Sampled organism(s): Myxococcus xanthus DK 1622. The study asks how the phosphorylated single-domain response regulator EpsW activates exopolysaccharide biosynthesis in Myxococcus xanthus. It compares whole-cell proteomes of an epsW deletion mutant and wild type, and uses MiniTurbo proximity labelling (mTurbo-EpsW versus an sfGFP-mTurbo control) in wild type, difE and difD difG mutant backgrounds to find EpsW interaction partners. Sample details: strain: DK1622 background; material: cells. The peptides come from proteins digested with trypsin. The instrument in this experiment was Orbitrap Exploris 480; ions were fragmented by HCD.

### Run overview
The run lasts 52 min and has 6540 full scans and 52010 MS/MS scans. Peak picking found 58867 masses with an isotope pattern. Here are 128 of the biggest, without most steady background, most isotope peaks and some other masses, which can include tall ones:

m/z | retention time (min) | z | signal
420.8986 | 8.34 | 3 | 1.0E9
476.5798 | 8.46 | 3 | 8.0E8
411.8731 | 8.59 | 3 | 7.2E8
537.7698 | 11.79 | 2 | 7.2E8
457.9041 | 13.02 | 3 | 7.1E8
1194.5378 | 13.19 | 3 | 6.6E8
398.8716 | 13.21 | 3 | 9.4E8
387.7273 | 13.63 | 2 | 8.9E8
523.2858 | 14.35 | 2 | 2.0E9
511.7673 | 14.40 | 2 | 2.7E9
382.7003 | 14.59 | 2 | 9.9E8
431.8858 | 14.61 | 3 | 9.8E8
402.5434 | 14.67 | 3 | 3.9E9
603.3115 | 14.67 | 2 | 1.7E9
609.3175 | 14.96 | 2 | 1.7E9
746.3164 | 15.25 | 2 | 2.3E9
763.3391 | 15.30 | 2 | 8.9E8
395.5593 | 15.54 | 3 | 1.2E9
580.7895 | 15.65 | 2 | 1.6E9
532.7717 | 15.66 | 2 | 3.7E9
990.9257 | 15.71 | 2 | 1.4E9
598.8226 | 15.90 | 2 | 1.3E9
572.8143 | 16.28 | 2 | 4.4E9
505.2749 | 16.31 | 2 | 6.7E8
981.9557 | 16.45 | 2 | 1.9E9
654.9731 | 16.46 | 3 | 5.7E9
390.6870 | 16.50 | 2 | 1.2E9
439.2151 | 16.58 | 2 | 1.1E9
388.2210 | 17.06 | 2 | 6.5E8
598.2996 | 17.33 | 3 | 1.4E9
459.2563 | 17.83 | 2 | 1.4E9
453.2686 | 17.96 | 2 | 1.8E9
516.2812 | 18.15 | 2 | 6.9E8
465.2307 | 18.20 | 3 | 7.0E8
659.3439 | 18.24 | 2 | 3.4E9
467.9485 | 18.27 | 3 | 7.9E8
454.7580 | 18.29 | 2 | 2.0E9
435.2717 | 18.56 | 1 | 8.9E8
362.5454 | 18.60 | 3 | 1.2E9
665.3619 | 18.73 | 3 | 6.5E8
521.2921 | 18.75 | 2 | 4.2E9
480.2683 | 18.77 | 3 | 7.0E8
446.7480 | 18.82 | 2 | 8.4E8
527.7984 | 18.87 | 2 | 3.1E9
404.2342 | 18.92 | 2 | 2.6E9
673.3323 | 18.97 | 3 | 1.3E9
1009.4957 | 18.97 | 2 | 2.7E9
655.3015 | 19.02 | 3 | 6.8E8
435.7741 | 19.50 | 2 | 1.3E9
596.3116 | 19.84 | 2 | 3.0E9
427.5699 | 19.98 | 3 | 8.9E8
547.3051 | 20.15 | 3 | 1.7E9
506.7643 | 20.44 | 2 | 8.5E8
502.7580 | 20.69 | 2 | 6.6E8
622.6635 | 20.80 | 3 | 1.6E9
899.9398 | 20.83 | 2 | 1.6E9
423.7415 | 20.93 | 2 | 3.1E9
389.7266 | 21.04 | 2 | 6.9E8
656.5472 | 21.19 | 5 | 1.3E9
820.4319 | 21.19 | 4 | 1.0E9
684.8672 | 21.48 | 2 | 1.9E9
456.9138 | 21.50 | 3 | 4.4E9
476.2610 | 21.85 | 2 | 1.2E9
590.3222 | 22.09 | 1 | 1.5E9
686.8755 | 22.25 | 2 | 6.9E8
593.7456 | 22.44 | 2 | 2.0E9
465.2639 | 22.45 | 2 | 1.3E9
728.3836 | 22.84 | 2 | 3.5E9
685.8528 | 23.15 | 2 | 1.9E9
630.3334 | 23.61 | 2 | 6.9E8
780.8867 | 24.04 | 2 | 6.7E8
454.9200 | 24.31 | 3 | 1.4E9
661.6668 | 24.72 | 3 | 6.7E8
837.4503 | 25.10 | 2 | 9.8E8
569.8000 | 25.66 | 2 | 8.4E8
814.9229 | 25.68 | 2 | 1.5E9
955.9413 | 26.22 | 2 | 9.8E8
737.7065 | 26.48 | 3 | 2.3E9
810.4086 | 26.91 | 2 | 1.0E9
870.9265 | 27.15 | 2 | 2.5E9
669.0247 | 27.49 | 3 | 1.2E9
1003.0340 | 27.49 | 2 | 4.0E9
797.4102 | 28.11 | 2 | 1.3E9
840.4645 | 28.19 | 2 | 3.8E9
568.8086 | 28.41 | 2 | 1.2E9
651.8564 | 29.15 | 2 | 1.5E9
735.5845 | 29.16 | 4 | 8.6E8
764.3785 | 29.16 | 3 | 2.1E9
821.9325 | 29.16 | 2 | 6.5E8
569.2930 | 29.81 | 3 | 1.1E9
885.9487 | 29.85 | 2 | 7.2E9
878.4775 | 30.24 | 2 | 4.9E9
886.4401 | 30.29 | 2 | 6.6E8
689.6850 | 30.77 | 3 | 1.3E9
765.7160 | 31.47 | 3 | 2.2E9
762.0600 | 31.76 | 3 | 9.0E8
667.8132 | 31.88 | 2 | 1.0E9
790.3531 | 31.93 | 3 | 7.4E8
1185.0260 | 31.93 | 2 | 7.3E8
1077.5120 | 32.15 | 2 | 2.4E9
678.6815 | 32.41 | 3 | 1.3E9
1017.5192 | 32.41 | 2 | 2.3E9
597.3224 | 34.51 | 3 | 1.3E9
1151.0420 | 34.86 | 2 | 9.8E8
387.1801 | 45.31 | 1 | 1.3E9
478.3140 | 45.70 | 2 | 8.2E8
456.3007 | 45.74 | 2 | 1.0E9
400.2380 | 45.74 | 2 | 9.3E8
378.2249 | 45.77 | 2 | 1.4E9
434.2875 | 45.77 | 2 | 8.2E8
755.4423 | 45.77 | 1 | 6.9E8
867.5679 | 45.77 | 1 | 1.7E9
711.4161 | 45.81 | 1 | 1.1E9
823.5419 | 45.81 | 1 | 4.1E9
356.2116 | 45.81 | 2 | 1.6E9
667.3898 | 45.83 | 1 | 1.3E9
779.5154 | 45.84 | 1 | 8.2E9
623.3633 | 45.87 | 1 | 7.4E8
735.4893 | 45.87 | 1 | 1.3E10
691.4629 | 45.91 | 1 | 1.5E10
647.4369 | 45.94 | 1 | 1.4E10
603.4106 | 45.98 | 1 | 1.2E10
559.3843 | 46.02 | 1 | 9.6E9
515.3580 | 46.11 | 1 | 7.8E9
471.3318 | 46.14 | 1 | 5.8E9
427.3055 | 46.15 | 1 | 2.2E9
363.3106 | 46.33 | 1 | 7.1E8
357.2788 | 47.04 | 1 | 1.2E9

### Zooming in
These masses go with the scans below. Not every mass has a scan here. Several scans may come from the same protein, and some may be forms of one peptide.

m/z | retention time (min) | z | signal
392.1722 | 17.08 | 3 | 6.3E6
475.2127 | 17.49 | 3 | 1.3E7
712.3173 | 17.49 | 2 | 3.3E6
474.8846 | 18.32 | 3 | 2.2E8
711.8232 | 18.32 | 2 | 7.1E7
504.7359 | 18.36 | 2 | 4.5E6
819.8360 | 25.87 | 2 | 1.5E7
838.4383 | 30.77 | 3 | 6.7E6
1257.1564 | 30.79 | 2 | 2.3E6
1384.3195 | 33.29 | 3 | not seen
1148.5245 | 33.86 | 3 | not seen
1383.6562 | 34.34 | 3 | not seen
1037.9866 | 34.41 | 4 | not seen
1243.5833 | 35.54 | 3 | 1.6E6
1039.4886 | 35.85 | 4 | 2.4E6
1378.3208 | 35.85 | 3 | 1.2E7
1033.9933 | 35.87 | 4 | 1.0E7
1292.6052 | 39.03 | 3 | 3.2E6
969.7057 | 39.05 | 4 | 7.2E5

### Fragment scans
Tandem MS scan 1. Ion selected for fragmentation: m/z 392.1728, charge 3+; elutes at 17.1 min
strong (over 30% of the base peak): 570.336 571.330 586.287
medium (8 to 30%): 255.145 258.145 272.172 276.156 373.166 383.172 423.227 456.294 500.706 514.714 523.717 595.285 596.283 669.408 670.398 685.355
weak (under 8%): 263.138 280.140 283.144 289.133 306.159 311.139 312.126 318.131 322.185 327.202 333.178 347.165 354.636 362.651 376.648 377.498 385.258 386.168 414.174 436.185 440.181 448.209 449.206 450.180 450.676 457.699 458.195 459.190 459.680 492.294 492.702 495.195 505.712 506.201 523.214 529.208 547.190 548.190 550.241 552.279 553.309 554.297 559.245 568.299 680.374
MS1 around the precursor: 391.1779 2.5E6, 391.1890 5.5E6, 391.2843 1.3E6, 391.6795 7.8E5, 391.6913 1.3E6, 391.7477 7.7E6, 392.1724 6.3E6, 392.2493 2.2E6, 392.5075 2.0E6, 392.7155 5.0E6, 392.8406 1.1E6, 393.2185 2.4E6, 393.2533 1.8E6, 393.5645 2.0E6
Assignment: no peptide assigned

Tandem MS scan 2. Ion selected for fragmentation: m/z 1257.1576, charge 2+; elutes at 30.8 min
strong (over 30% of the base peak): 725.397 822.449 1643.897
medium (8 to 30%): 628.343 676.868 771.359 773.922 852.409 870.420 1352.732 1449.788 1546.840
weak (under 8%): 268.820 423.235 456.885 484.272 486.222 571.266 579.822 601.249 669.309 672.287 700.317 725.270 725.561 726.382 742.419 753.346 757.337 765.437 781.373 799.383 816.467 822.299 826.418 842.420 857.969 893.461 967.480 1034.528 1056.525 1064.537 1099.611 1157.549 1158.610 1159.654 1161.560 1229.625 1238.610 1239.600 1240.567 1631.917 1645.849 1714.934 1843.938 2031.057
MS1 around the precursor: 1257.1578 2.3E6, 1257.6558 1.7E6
Assignment: VVGLDGEEAPPPPPPPAQGITAFTR (fairly confident)
Peak annotations:
| m/z | ion |
|---|---|
| 423.235 | y3+ |
| 628.343 | y12++ |
| 1352.732 | y13+ |
| 676.868 | y13++ |
| 1449.788 | y14+ |
| 725.397 | y14++ |
| 1546.840 | y15+ |
| 773.922 | y15++ |
| 1643.897 | y16+ |
| 822.449 | y16++ |
| 1714.934 | y17+ |
| 857.969 | y17++ |
| 484.272 | b5+ |
| 799.383 | b8+ |
| 870.420 | b9+ |
| 967.480 | b10+ |
| 1064.537 | b11+ |
| 781.373 | b8-H2O+ |
| 852.409 | b9-H2O+ |
| 842.420 | a9+ |

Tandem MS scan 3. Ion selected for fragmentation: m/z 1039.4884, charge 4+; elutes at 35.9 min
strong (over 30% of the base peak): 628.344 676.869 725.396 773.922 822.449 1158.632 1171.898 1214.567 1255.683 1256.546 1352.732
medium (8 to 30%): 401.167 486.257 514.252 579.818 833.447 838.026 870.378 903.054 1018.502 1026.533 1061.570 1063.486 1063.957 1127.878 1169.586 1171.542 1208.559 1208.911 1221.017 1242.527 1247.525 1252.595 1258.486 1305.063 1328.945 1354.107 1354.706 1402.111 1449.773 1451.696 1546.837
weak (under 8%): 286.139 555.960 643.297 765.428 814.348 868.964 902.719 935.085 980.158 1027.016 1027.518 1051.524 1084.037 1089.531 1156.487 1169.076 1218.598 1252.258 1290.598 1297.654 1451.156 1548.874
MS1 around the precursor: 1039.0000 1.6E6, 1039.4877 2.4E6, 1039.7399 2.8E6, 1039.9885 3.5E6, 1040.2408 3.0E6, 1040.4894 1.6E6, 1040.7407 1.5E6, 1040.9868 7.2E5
Relative to scan 2, this peptide measures about 1641.62 Da heavier. Shared peaks include that scan's y12++, y13+, y13++, y14+, y14++, y15+, y15++ and y16++.
Assignment: GLDDIEMDDVDMDRVVGLDGEEAPPPPPPPAQGITAFTR, carrying a sodium ion in place of a proton (+21.982 Da) at an undetermined site (fairly confident)
Peak annotations:
| m/z | ion |
|---|---|
| 765.428 | y7+ |
| 1061.570 | y10+ |
| 1158.632 | y11+ |
| 579.818 | y11++ |
| 1255.683 | y12+ |
| 628.344 | y12++ |
| 1352.732 | y13+ |
| 676.869 | y13++ |
| 1449.773 | y14+ |
| 725.396 | y14++ |
| 1546.837 | y15+ |
| 773.922 | y15++ |
| 822.449 | y16++ |
| 1084.037 | y21++ |
| 1169.076 | y23++ |
| 1218.598 | y24++ |
| 1089.531 | y31+++ |
| 1127.878 | y32+++ |
| 1171.542 | y33+++ |
| 1214.567 | y34+++ |
| 1252.258 | y35+++ |
| 1290.598 | y36+++ |
| 1328.945 | y37+++ |
| 286.139 | b3+ |
| 401.167 | b4+ |
| 514.252 | b5+ |
| 643.297 | b6+ |
| 1156.487 | b21++ |
| 1221.017 | b22++ |
| 1256.546 | b23++ |
| 1305.063 | b24++ |
| 1402.111 | b26++ |
| 1247.525 | b23-H2O++ |
| 486.257 | a5+ |
| 1169.586 | y23++ isotope |
| 1252.595 | y35+++ isotope |

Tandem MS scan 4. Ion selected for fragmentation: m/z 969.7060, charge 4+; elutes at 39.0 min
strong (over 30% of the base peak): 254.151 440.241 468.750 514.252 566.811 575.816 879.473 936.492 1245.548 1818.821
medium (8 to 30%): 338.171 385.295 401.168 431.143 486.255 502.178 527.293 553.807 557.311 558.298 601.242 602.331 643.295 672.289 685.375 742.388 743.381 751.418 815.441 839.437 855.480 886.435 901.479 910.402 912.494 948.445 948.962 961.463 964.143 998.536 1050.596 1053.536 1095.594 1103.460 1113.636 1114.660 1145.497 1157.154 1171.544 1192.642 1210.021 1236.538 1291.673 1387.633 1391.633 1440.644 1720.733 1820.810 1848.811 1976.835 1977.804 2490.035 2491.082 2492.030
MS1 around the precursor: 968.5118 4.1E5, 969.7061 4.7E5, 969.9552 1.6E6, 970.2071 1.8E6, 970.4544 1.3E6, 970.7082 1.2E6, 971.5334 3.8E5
Against scan 3, the neutral mass is about 279.13 Da lighter. Recurring here: scan 3's b4+, b5+ and b6+.
Assignment: GLDDIEMDDVDMDRVVGLDGEEAPPPPPPPAQGITAF (fairly confident)
Peak annotations:
| m/z | ion |
|---|---|
| 338.171 | y3+ |
| 901.479 | y9+ |
| 998.536 | y10+ |
| 1095.594 | y11+ |
| 1192.642 | y12+ |
| 401.168 | b4+ |
| 514.252 | b5+ |
| 643.295 | b6+ |
| 1103.460 | b10+ |
| 1145.497 | b21++ |
| 1210.021 | b22++ |
| 1245.548 | b23++ |
| 1236.538 | b23-H2O++ |
| 486.255 | a5+ |
| 431.143 | internal-DGEE |
| 557.311 | internal-PPPPPA |

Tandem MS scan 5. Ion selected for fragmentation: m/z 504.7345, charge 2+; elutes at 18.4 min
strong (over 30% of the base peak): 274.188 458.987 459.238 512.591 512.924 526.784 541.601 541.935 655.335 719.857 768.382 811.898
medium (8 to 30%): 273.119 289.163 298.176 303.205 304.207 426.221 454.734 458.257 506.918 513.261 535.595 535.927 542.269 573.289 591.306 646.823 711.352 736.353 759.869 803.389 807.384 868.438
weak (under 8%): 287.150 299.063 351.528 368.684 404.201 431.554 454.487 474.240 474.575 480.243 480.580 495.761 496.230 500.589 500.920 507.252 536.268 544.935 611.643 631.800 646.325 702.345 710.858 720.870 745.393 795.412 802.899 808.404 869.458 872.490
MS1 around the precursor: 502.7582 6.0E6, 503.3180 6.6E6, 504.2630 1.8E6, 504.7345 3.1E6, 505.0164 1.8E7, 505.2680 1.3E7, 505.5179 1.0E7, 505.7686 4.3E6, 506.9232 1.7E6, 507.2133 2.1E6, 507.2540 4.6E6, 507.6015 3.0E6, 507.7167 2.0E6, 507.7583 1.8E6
Assignment: SNAYFHGGR (leaning)
Peak annotations:
| m/z | ion |
|---|---|
| 289.163 | y3+ |
| 426.221 | y4+ |
| 573.289 | y5+ |
| 287.150 | y5++ |
| 736.353 | y6+ |
| 368.684 | y6++ |
| 807.384 | y7+ |
| 404.201 | y7++ |
| 273.119 | b3+ |
| 496.230 | precursor-NH3++ |

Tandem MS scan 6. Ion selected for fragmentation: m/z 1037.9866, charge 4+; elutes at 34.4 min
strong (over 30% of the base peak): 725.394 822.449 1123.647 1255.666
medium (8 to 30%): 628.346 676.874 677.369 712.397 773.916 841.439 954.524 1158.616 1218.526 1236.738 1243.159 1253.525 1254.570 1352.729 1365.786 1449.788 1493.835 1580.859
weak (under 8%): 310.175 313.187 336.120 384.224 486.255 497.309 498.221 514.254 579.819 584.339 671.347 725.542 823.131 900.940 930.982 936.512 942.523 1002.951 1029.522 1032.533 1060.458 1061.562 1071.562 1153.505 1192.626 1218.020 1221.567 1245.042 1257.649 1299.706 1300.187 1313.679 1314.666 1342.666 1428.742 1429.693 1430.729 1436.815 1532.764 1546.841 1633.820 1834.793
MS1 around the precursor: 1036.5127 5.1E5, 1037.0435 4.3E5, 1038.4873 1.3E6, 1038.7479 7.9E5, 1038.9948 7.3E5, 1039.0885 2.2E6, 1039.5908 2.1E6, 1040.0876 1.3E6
Relative to scan 3, the neutral mass is about 6.01 Da lighter. Recurring here: that scan's y12++, y13+, y13++, y14+, y14++, y15+, y15++ and y16++. Shifted by that mass, divided by the ion's charge: that scan's b21++ to 1153.505, b22++ to 1218.020, b23++ to 1253.525.
Assignment: GLDDIEM(+15.99)DDVDMDRVVGLDGEEAPPPPPPPAQGITAFTR (tentative); GLDDIEMDDVDM(+15.99)DRVVGLDGEEAPPPPPPPAQGITAFTR (tentative)
These differ only in where the modification sits.
Peak annotations, taking the likeliest candidate:
| m/z | ion |
|---|---|
| 1061.562 | y10+ |
| 1158.616 | y11+ |
| 579.819 | y11++ |
| 1255.666 | y12+ |
| 628.346 | y12++ |
| 1352.729 | y13+ |
| 676.874 | y13++ |
| 1449.788 | y14+ |
| 725.394 | y14++ |
| 1546.841 | y15+ |
| 773.916 | y15++ |
| 822.449 | y16++ |
| 514.254 | b5+ |
| 1834.793 | b16+ |
| 1002.951 | b18++ |
| 1060.458 | b19++ |
| 1153.505 | b21++ |
| 1218.020 | b22++ |
| 1253.525 | b23++ |
| 1245.042 | b23-NH3++ |
| 486.255 | a5+ |
| 1218.526 | b22++ isotope |

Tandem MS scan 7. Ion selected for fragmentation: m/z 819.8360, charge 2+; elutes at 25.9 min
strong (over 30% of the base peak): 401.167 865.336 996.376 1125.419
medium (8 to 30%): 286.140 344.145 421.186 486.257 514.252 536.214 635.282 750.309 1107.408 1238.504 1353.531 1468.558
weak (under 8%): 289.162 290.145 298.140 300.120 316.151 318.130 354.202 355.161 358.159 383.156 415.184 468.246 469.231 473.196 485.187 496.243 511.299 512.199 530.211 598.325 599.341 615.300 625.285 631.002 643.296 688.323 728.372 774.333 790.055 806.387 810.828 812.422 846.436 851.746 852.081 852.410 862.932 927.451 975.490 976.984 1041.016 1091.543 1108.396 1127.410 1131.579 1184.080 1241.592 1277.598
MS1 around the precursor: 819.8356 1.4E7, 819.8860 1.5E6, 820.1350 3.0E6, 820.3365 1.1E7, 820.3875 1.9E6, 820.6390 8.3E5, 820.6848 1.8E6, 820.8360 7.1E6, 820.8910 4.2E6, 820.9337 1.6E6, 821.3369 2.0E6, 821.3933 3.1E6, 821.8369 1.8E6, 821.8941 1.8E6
Against scan 4, this peptide measures about 2237.14 Da lighter. Recurring here: scan 4's b4+, b5+ and b6+.
Assignment: GLDDIEMDDVDMDR (confident)
Peak annotations:
| m/z | ion |
|---|---|
| 290.145 | y2+ |
| 421.186 | y3+ |
| 536.214 | y4+ |
| 635.282 | y5+ |
| 750.309 | y6+ |
| 865.336 | y7+ |
| 996.376 | y8+ |
| 1125.419 | y9+ |
| 1238.504 | y10+ |
| 1353.531 | y11+ |
| 1468.558 | y12+ |
| 286.140 | b3+ |
| 401.167 | b4+ |
| 514.252 | b5+ |
| 643.296 | b6+ |
| 774.333 | b7+ |
| 1107.408 | y9-H2O+ |
| 1108.396 | y9-NH3+ |
| 383.156 | b4-H2O+ |
| 496.243 | b5-H2O+ |
| 625.285 | b6-H2O+ |
| 486.257 | a5+ |
| 615.300 | a6+ |
| 810.828 | precursor-H2O++ |
| 344.145 | internal-LDD |
| 358.159 | internal-DIE |

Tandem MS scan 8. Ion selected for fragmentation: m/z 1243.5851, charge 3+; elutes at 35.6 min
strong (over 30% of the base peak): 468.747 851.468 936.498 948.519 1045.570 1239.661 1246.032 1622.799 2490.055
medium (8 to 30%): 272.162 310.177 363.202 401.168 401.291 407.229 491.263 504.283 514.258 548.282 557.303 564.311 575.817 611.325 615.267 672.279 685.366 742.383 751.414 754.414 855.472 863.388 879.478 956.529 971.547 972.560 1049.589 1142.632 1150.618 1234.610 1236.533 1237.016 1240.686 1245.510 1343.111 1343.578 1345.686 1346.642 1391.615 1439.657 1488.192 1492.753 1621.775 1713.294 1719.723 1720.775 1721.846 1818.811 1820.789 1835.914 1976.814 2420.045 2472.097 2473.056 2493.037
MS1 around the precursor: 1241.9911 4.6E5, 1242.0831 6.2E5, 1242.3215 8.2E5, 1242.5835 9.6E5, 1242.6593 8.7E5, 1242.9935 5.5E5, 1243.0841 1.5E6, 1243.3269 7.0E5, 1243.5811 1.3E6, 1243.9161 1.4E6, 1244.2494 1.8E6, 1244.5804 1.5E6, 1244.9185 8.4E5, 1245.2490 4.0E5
Compared with scan 4, the neutral mass is about 147.06 Da lighter. Shared peaks include scan 4's b4+ and b5+. Moved by the same mass: scan 4's y9+ to 754.414 (y8+ here), y10+ to 851.468 (y9+ here), y11+ to 948.519 (y10+ here), y12+ to 1045.570 (y11+ here).
Assignment: GLDDIEMDDVDMDRVVGLDGEEAPPPPPPPAQGITA (fairly confident)
Peak annotations:
| m/z | ion |
|---|---|
| 754.414 | y8+ |
| 851.468 | y9+ |
| 948.519 | y10+ |
| 1045.570 | y11+ |
| 1142.632 | y12+ |
| 1239.661 | y13+ |
| 401.168 | b4+ |
| 514.258 | b5+ |
| 1719.723 | b15+ |
| 1818.811 | b16+ |
| 2490.055 | b23+ |
| 1439.657 | b27++ |
| 1488.192 | b28++ |
| 1713.294 | b33++ |
| 1835.914 | y19-H2O+ |
| 2472.097 | b23-H2O+ |
| 2473.056 | b23-NH3+ |
| 1236.533 | b23-H2O++ |
| 1237.016 | b23-NH3++ |
| 272.162 | internal-GIT |
| 363.202 | internal-APPP |
| 491.263 | internal-PPPAQ |

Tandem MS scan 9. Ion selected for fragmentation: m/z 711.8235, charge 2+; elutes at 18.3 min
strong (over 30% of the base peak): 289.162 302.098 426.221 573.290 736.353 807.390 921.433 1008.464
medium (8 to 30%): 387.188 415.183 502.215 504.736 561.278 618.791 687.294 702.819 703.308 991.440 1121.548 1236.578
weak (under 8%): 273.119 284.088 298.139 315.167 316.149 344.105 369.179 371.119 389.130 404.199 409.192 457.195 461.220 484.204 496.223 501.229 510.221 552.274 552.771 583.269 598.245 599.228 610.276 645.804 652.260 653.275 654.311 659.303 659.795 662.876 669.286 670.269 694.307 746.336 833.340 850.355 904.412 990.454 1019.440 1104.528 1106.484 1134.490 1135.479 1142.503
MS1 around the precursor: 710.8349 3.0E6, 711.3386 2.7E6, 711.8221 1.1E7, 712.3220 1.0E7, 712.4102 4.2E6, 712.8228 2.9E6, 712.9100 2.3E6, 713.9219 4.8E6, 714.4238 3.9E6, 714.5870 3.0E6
Assignment: DADLSNAYFHGGR (confident)
Peak annotations:
| m/z | ion |
|---|---|
| 289.162 | y3+ |
| 426.221 | y4+ |
| 573.290 | y5+ |
| 736.353 | y6+ |
| 807.390 | y7+ |
| 404.199 | y7++ |
| 921.433 | y8+ |
| 461.220 | y8++ |
| 1008.464 | y9+ |
| 504.736 | y9++ |
| 1121.548 | y10+ |
| 561.278 | y10++ |
| 1236.578 | y11+ |
| 618.791 | y11++ |
| 654.311 | y12++ |
| 302.098 | b3+ |
| 415.183 | b4+ |
| 502.215 | b5+ |
| 687.294 | b7+ |
| 850.355 | b8+ |
| 1134.490 | b10+ |
| 409.192 | y4-NH3+ |
| 904.412 | y8-NH3+ |
| 990.454 | y9-H2O+ |
| 991.440 | y9-NH3+ |
| 496.223 | y9-NH3++ |
| 1104.528 | y10-NH3+ |
| 552.274 | y10-H2O++ |
| 610.276 | y11-NH3++ |
| 284.088 | b3-H2O+ |
| 484.204 | b5-H2O+ |
| 598.245 | b6-H2O+ |
| 599.228 | b6-NH3+ |
| 669.286 | b7-H2O+ |
| 670.269 | b7-NH3+ |
| 387.188 | a4+ |
| 659.303 | a7+ |
| 1106.484 | a10+ |
| 702.819 | precursor-H2O++ |
| 703.308 | precursor-NH3++ |
| 273.119 | internal-SNA |
| 298.139 | internal-DLS-H2O |
| 315.167 | internal-LSN |
| 316.149 | internal-DLS |

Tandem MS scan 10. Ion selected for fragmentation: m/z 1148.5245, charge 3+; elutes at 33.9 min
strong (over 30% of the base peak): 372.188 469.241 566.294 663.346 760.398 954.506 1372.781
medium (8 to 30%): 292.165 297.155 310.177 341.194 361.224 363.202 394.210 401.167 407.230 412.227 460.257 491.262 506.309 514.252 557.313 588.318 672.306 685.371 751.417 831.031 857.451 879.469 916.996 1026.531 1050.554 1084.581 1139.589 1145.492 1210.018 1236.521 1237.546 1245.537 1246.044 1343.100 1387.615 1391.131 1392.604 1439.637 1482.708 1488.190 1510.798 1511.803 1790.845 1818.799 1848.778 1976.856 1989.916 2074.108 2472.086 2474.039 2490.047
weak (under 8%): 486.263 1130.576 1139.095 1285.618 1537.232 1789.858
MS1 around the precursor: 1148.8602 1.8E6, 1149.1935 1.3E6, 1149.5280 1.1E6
Relative to scan 8, the neutral mass is about 285.18 Da lighter. The peaks in common include scan 8's b4+, b5+, b16+, b23+ and b27++. Moved by the same mass: that scan's y8+ to 469.241 (y5+ here), y9+ to 566.294 (y6+ here), y10+ to 663.346 (y7+ here), y11+ to 760.398 (y8+ here), y12+ to 857.451 (y9+ here).
Assignment: GLDDIEMDDVDMDRVVGLDGEEAPPPPPPPAQG (fairly confident)
Peak annotations:
| m/z | ion |
|---|---|
| 372.188 | y4+ |
| 469.241 | y5+ |
| 566.294 | y6+ |
| 663.346 | y7+ |
| 760.398 | y8+ |
| 857.451 | y9+ |
| 954.506 | y10+ |
| 401.167 | b4+ |
| 514.252 | b5+ |
| 1818.799 | b16+ |
| 1145.492 | b21++ |
| 1210.018 | b22++ |
| 2490.047 | b23+ |
| 1245.537 | b23++ |
| 1391.131 | b26++ |
| 1439.637 | b27++ |
| 1236.521 | b23-H2O++ |
| 292.165 | internal-PPP |
| 297.155 | internal-PAQ |
| 363.202 | internal-APPP |
| 394.210 | internal-PPAQ |
| 460.257 | internal-PPPPA |
| 491.262 | internal-PPPAQ |
| 588.318 | internal-PPPPAQ |
| 1246.044 | b23++ isotope |

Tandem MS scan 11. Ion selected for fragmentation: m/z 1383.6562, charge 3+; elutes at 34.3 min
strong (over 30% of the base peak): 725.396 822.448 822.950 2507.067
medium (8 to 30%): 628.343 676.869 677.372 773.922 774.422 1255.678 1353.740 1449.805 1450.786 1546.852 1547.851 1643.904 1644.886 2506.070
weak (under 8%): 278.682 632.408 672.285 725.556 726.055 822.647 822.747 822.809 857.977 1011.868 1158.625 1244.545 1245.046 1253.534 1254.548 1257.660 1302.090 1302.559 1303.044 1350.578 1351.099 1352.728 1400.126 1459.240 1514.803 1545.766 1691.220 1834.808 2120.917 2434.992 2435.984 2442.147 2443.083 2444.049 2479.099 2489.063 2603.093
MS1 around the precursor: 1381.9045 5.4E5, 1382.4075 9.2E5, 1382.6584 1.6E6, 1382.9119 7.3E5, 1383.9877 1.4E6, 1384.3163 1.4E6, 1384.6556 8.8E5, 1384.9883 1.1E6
Assignment: GLDDIEM(+15.99)DDVDMDRVVGLDGEEAPPPPPPPAQGITAFTR (doubtful); GLDDIEMDDVDM(+15.99)DRVVGLDGEEAPPPPPPPAQGITAFTR (doubtful)
These differ only in where the modification sits.
Peak annotations, taking the likeliest candidate:
| m/z | ion |
|---|---|
| 1158.625 | y11+ |
| 1255.678 | y12+ |
| 628.343 | y12++ |
| 1352.728 | y13+ |
| 676.869 | y13++ |
| 1449.805 | y14+ |
| 725.396 | y14++ |
| 1546.852 | y15+ |
| 773.922 | y15++ |
| 1643.904 | y16+ |
| 822.448 | y16++ |
| 857.977 | y17++ |
| 1834.808 | b16+ |
| 2434.992 | b22+ |
| 2506.070 | b23+ |
| 1253.534 | b23++ |
| 2603.093 | b24+ |
| 1350.578 | b25++ |
| 2489.063 | b23-NH3+ |
| 1244.545 | b23-H2O++ |
| 677.372 | y13++ isotope |
| 774.422 | y15++ isotope |
| 1245.046 | b23-H2O++ isotope |
| 1353.740 | y13+ isotope |
| 1547.851 | y15+ isotope |
| 2435.984 | b22+ isotope |
| 2507.067 | b23+ isotope |

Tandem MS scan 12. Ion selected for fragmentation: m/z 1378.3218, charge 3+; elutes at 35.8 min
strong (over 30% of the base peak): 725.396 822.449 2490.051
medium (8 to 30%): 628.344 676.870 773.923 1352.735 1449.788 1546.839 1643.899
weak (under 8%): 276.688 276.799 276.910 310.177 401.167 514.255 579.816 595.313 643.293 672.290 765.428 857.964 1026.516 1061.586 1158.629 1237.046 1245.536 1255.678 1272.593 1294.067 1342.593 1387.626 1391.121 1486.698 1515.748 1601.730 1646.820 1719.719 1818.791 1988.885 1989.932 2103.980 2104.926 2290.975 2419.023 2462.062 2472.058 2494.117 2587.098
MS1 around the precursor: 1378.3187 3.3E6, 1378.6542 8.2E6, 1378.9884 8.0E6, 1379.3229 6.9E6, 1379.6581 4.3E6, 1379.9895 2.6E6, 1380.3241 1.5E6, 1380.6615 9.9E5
Against scan 3, this peptide measures about 21.98 Da lighter. The peaks in common include that scan's y12++, y13+, y13++, y14+, y14++, y15+, y15++ and y16++. Shifted by that mass, divided by the ion's charge: that scan's b23++ to 1245.536, b24++ to 1294.067, b26++ to 1391.121.
Assignment: GLDDIEMDDVDMDRVVGLDGEEAPPPPPPPAQGITAFTR (fairly confident)
Peak annotations:
| m/z | ion |
|---|---|
| 595.313 | y5+ |
| 765.428 | y7+ |
| 1061.586 | y10+ |
| 1158.629 | y11+ |
| 579.816 | y11++ |
| 1255.678 | y12+ |
| 628.344 | y12++ |
| 1352.735 | y13+ |
| 676.870 | y13++ |
| 1449.788 | y14+ |
| 725.396 | y14++ |
| 1546.839 | y15+ |
| 773.923 | y15++ |
| 1643.899 | y16+ |
| 822.449 | y16++ |
| 857.964 | y17++ |
| 1515.748 | y29++ |
| 401.167 | b4+ |
| 514.255 | b5+ |
| 643.293 | b6+ |
| 1719.719 | b15+ |
| 1818.791 | b16+ |
| 1988.885 | b18+ |
| 2419.023 | b22+ |
| 2490.051 | b23+ |
| 1245.536 | b23++ |
| 2587.098 | b24+ |
| 1294.067 | b24++ |
| 1342.593 | b25++ |
| 1391.121 | b26++ |
| 2472.058 | b23-H2O+ |
| 2462.062 | a23+ |

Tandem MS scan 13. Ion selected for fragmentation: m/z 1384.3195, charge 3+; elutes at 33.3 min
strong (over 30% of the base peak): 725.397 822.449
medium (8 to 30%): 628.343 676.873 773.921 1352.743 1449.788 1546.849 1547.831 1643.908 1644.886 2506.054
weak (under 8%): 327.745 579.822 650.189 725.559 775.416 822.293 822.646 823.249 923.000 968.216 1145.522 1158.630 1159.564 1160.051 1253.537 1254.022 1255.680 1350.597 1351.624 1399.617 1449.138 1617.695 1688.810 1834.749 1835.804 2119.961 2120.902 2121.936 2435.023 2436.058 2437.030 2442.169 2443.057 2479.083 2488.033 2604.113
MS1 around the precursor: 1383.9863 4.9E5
Assignment: GLDDIEM(+15.99)DDVDMDRVVGLDGEEAPPPPPPPAQGITAFTR picked at isotope +2 (doubtful); GLDDIEMDDVDM(+15.99)DRVVGLDGEEAPPPPPPPAQGITAFTR picked at isotope +2 (doubtful)
These differ only in where the modification sits.
Peak annotations, taking the likeliest candidate:
| m/z | ion |
|---|---|
| 1158.630 | y11+ |
| 579.822 | y11++ |
| 1255.680 | y12+ |
| 628.343 | y12++ |
| 1352.743 | y13+ |
| 676.873 | y13++ |
| 1449.788 | y14+ |
| 725.397 | y14++ |
| 1546.849 | y15+ |
| 773.921 | y15++ |
| 1643.908 | y16+ |
| 822.449 | y16++ |
| 2435.023 | b22+ |
| 2506.054 | b23+ |
| 1253.537 | b23++ |
| 1350.597 | b25++ |
| 2488.033 | b23-H2O+ |

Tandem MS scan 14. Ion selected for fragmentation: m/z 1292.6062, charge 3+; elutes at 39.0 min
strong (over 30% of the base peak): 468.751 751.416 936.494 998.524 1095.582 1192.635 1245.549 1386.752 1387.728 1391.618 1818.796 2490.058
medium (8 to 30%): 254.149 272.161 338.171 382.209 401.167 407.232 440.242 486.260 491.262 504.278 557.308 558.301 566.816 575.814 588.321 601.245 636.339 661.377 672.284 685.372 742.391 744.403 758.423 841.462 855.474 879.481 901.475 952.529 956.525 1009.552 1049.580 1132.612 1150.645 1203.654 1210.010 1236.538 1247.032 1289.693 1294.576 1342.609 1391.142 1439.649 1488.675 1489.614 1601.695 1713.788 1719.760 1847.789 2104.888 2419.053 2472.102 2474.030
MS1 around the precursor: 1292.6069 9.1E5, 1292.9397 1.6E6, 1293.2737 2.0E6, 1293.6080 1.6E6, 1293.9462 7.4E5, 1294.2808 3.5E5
The same neutral mass as scan 4, in a different charge state and at about the same time. The peaks in common include that scan's b4+, b22++, b23++, y3+, y9+, y10+, y11+ and y12+.
Assignment: GLDDIEMDDVDMDRVVGLDGEEAPPPPPPPAQGITAF (fairly confident)
Peak annotations:
| m/z | ion |
|---|---|
| 338.171 | y3+ |
| 636.339 | y6+ |
| 901.475 | y9+ |
| 998.524 | y10+ |
| 1095.582 | y11+ |
| 1192.635 | y12+ |
| 1289.693 | y13+ |
| 1386.752 | y14+ |
| 401.167 | b4+ |
| 1818.796 | b16+ |
| 2419.053 | b22+ |
| 1210.010 | b22++ |
| 2490.058 | b23+ |
| 1245.549 | b23++ |
| 1342.609 | b25++ |
| 1391.142 | b26++ |
| 1439.649 | b27++ |
| 2472.102 | b23-H2O+ |
| 1236.538 | b23-H2O++ |
| 254.149 | internal-GIT-H2O |
| 272.161 | internal-GIT |
| 491.262 | internal-PPPAQ |
| 557.308 | internal-PPPPPA |

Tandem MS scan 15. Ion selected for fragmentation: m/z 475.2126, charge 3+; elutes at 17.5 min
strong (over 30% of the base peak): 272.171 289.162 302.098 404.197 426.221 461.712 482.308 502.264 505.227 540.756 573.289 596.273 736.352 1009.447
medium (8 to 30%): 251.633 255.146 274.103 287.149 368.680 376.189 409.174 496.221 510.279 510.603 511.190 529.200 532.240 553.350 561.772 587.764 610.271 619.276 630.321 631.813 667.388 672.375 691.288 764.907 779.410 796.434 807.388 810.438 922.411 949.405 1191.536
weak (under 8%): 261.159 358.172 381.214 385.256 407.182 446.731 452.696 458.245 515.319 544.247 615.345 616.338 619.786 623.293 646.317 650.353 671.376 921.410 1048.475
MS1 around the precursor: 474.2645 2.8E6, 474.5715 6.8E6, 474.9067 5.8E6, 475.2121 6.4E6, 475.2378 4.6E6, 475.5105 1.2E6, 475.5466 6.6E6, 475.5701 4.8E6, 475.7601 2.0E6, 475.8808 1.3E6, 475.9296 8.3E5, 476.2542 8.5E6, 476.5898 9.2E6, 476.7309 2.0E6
Compared with scan 9, the neutral mass is about 0.98 Da heavier. Shared peaks include scan 9's b3+, y3+, y4+, y5+, y6+, y7+ and y7++. Moved by the same mass, divided by the ion's charge: scan 9's y8+ to 922.411, y8++ to 461.712, y9+ to 1009.447, y9++ to 505.227, y10++ to 561.772.
Assignment: DADLSN(+0.98)AYFHGGR (confident)
Peak annotations:
| m/z | ion |
|---|---|
| 289.162 | y3+ |
| 426.221 | y4+ |
| 573.289 | y5+ |
| 287.149 | y5++ |
| 736.352 | y6+ |
| 368.680 | y6++ |
| 807.388 | y7+ |
| 404.197 | y7++ |
| 922.411 | y8+ |
| 461.712 | y8++ |
| 1009.447 | y9+ |
| 505.227 | y9++ |
| 561.772 | y10++ |
| 302.098 | b3+ |
| 496.221 | y9-H2O++ |
| 610.271 | y11-H2O++ |
| 274.103 | a3+ |

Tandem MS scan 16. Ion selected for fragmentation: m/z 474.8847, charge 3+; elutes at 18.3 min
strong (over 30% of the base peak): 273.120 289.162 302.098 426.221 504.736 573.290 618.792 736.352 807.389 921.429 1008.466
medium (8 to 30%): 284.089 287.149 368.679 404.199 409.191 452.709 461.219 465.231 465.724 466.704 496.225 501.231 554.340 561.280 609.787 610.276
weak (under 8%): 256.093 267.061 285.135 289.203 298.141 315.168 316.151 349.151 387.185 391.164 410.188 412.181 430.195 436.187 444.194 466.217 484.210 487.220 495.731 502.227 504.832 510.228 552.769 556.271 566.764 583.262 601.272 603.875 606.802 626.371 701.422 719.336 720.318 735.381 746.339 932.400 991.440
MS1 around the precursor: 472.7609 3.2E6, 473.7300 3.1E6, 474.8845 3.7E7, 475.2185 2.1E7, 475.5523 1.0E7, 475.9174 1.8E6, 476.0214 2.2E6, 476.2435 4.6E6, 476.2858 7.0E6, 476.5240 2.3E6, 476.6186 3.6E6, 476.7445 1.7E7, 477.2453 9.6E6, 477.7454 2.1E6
Same neutral mass as scan 9, in a different charge state and at about the same time. Recurring here: that scan's y7+, y7++, y8+, y8++, y9+, y9++, y10++ and y11++.
Assignment: DADLSNAYFHGGR (confident)
Peak annotations:
| m/z | ion |
|---|---|
| 289.162 | y3+ |
| 426.221 | y4+ |
| 573.290 | y5+ |
| 287.149 | y5++ |
| 736.352 | y6+ |
| 368.679 | y6++ |
| 807.389 | y7+ |
| 404.199 | y7++ |
| 921.429 | y8+ |
| 461.219 | y8++ |
| 1008.466 | y9+ |
| 504.736 | y9++ |
| 561.280 | y10++ |
| 618.792 | y11++ |
| 302.098 | b3+ |
| 409.191 | y4-NH3+ |
| 452.709 | y8-NH3++ |
| 991.440 | y9-NH3+ |
| 495.731 | y9-H2O++ |
| 496.225 | y9-NH3++ |
| 552.769 | y10-NH3++ |
| 609.787 | y11-H2O++ |
| 610.276 | y11-NH3++ |
| 284.089 | b3-H2O+ |
| 273.120 | internal-SNA |
| 285.135 | internal-FH |
| 298.141 | internal-DLS-H2O |
| 315.168 | internal-LSN |
| 316.151 | internal-DLS |
| 349.151 | internal-NAY |
| 387.185 | internal-ADLS |
| 430.195 | internal-DLSN |

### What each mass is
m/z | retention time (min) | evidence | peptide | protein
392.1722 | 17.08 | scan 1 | unassigned | -
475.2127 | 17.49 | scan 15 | DADLSN(+0.98)AYFHGGR | Pentapeptide repeat protein (Q1CZX3)
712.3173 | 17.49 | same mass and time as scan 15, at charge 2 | DADLSN(+0.98)AYFHGGR | Pentapeptide repeat protein (Q1CZX3)
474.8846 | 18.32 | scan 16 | DADLSNAYFHGGR | Pentapeptide repeat protein (Q1CZX3)
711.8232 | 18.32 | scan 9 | DADLSNAYFHGGR | Pentapeptide repeat protein (Q1CZX3)
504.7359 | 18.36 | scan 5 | SNAYFHGGR (uncertain) | Pentapeptide repeat protein (Q1CZX3), if the peptide is right
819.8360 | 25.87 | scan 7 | GLDDIEMDDVDMDR | Pentapeptide repeat protein (Q1CZX3)
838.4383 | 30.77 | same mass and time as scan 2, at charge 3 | VVGLDGEEAPPPPPPPAQGITAFTR | Pentapeptide repeat protein (Q1CZX3)
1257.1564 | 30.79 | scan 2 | VVGLDGEEAPPPPPPPAQGITAFTR | Pentapeptide repeat protein (Q1CZX3)
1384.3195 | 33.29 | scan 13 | GLDDIEM(+15.99)DDVDMDRVVGLDGEEAPPPPPPPAQGITAFTR picked at isotope +2 (only a guess) | Pentapeptide repeat protein (Q1CZX3), if the peptide is right
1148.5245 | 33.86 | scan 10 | GLDDIEMDDVDMDRVVGLDGEEAPPPPPPPAQG | Pentapeptide repeat protein (Q1CZX3)
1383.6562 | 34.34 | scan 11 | GLDDIEM(+15.99)DDVDMDRVVGLDGEEAPPPPPPPAQGITAFTR (only a guess) | Pentapeptide repeat protein (Q1CZX3), if the peptide is right
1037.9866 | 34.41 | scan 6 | GLDDIEM(+15.99)DDVDMDRVVGLDGEEAPPPPPPPAQGITAFTR (site uncertain) | Pentapeptide repeat protein (Q1CZX3)
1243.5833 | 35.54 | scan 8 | GLDDIEMDDVDMDRVVGLDGEEAPPPPPPPAQGITA | Pentapeptide repeat protein (Q1CZX3)
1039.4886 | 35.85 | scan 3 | GLDDIEMDDVDMDRVVGLDGEEAPPPPPPPAQGITAFTR + a sodium ion in place of a proton (+21.982 Da) (site open) | Pentapeptide repeat protein (Q1CZX3)
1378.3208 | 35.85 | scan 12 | GLDDIEMDDVDMDRVVGLDGEEAPPPPPPPAQGITAFTR | Pentapeptide repeat protein (Q1CZX3)
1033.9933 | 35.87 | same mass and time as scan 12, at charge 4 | GLDDIEMDDVDMDRVVGLDGEEAPPPPPPPAQGITAFTR | Pentapeptide repeat protein (Q1CZX3)
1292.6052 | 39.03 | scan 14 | GLDDIEMDDVDMDRVVGLDGEEAPPPPPPPAQGITAF | Pentapeptide repeat protein (Q1CZX3)
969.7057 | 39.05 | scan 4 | GLDDIEMDDVDMDRVVGLDGEEAPPPPPPPAQGITAF | Pentapeptide repeat protein (Q1CZX3)

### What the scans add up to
- Scans 2, 3, 4, 6, 7, 8, 9, 10, 12, 14, 15 and 16: 7 peptides of Pentapeptide repeat protein (MXAN_5913, Q1CZX3). These scans cover residues 82-94 and 125-163 of its 502 residues. Scans 5, 11 and 13 may belong here too.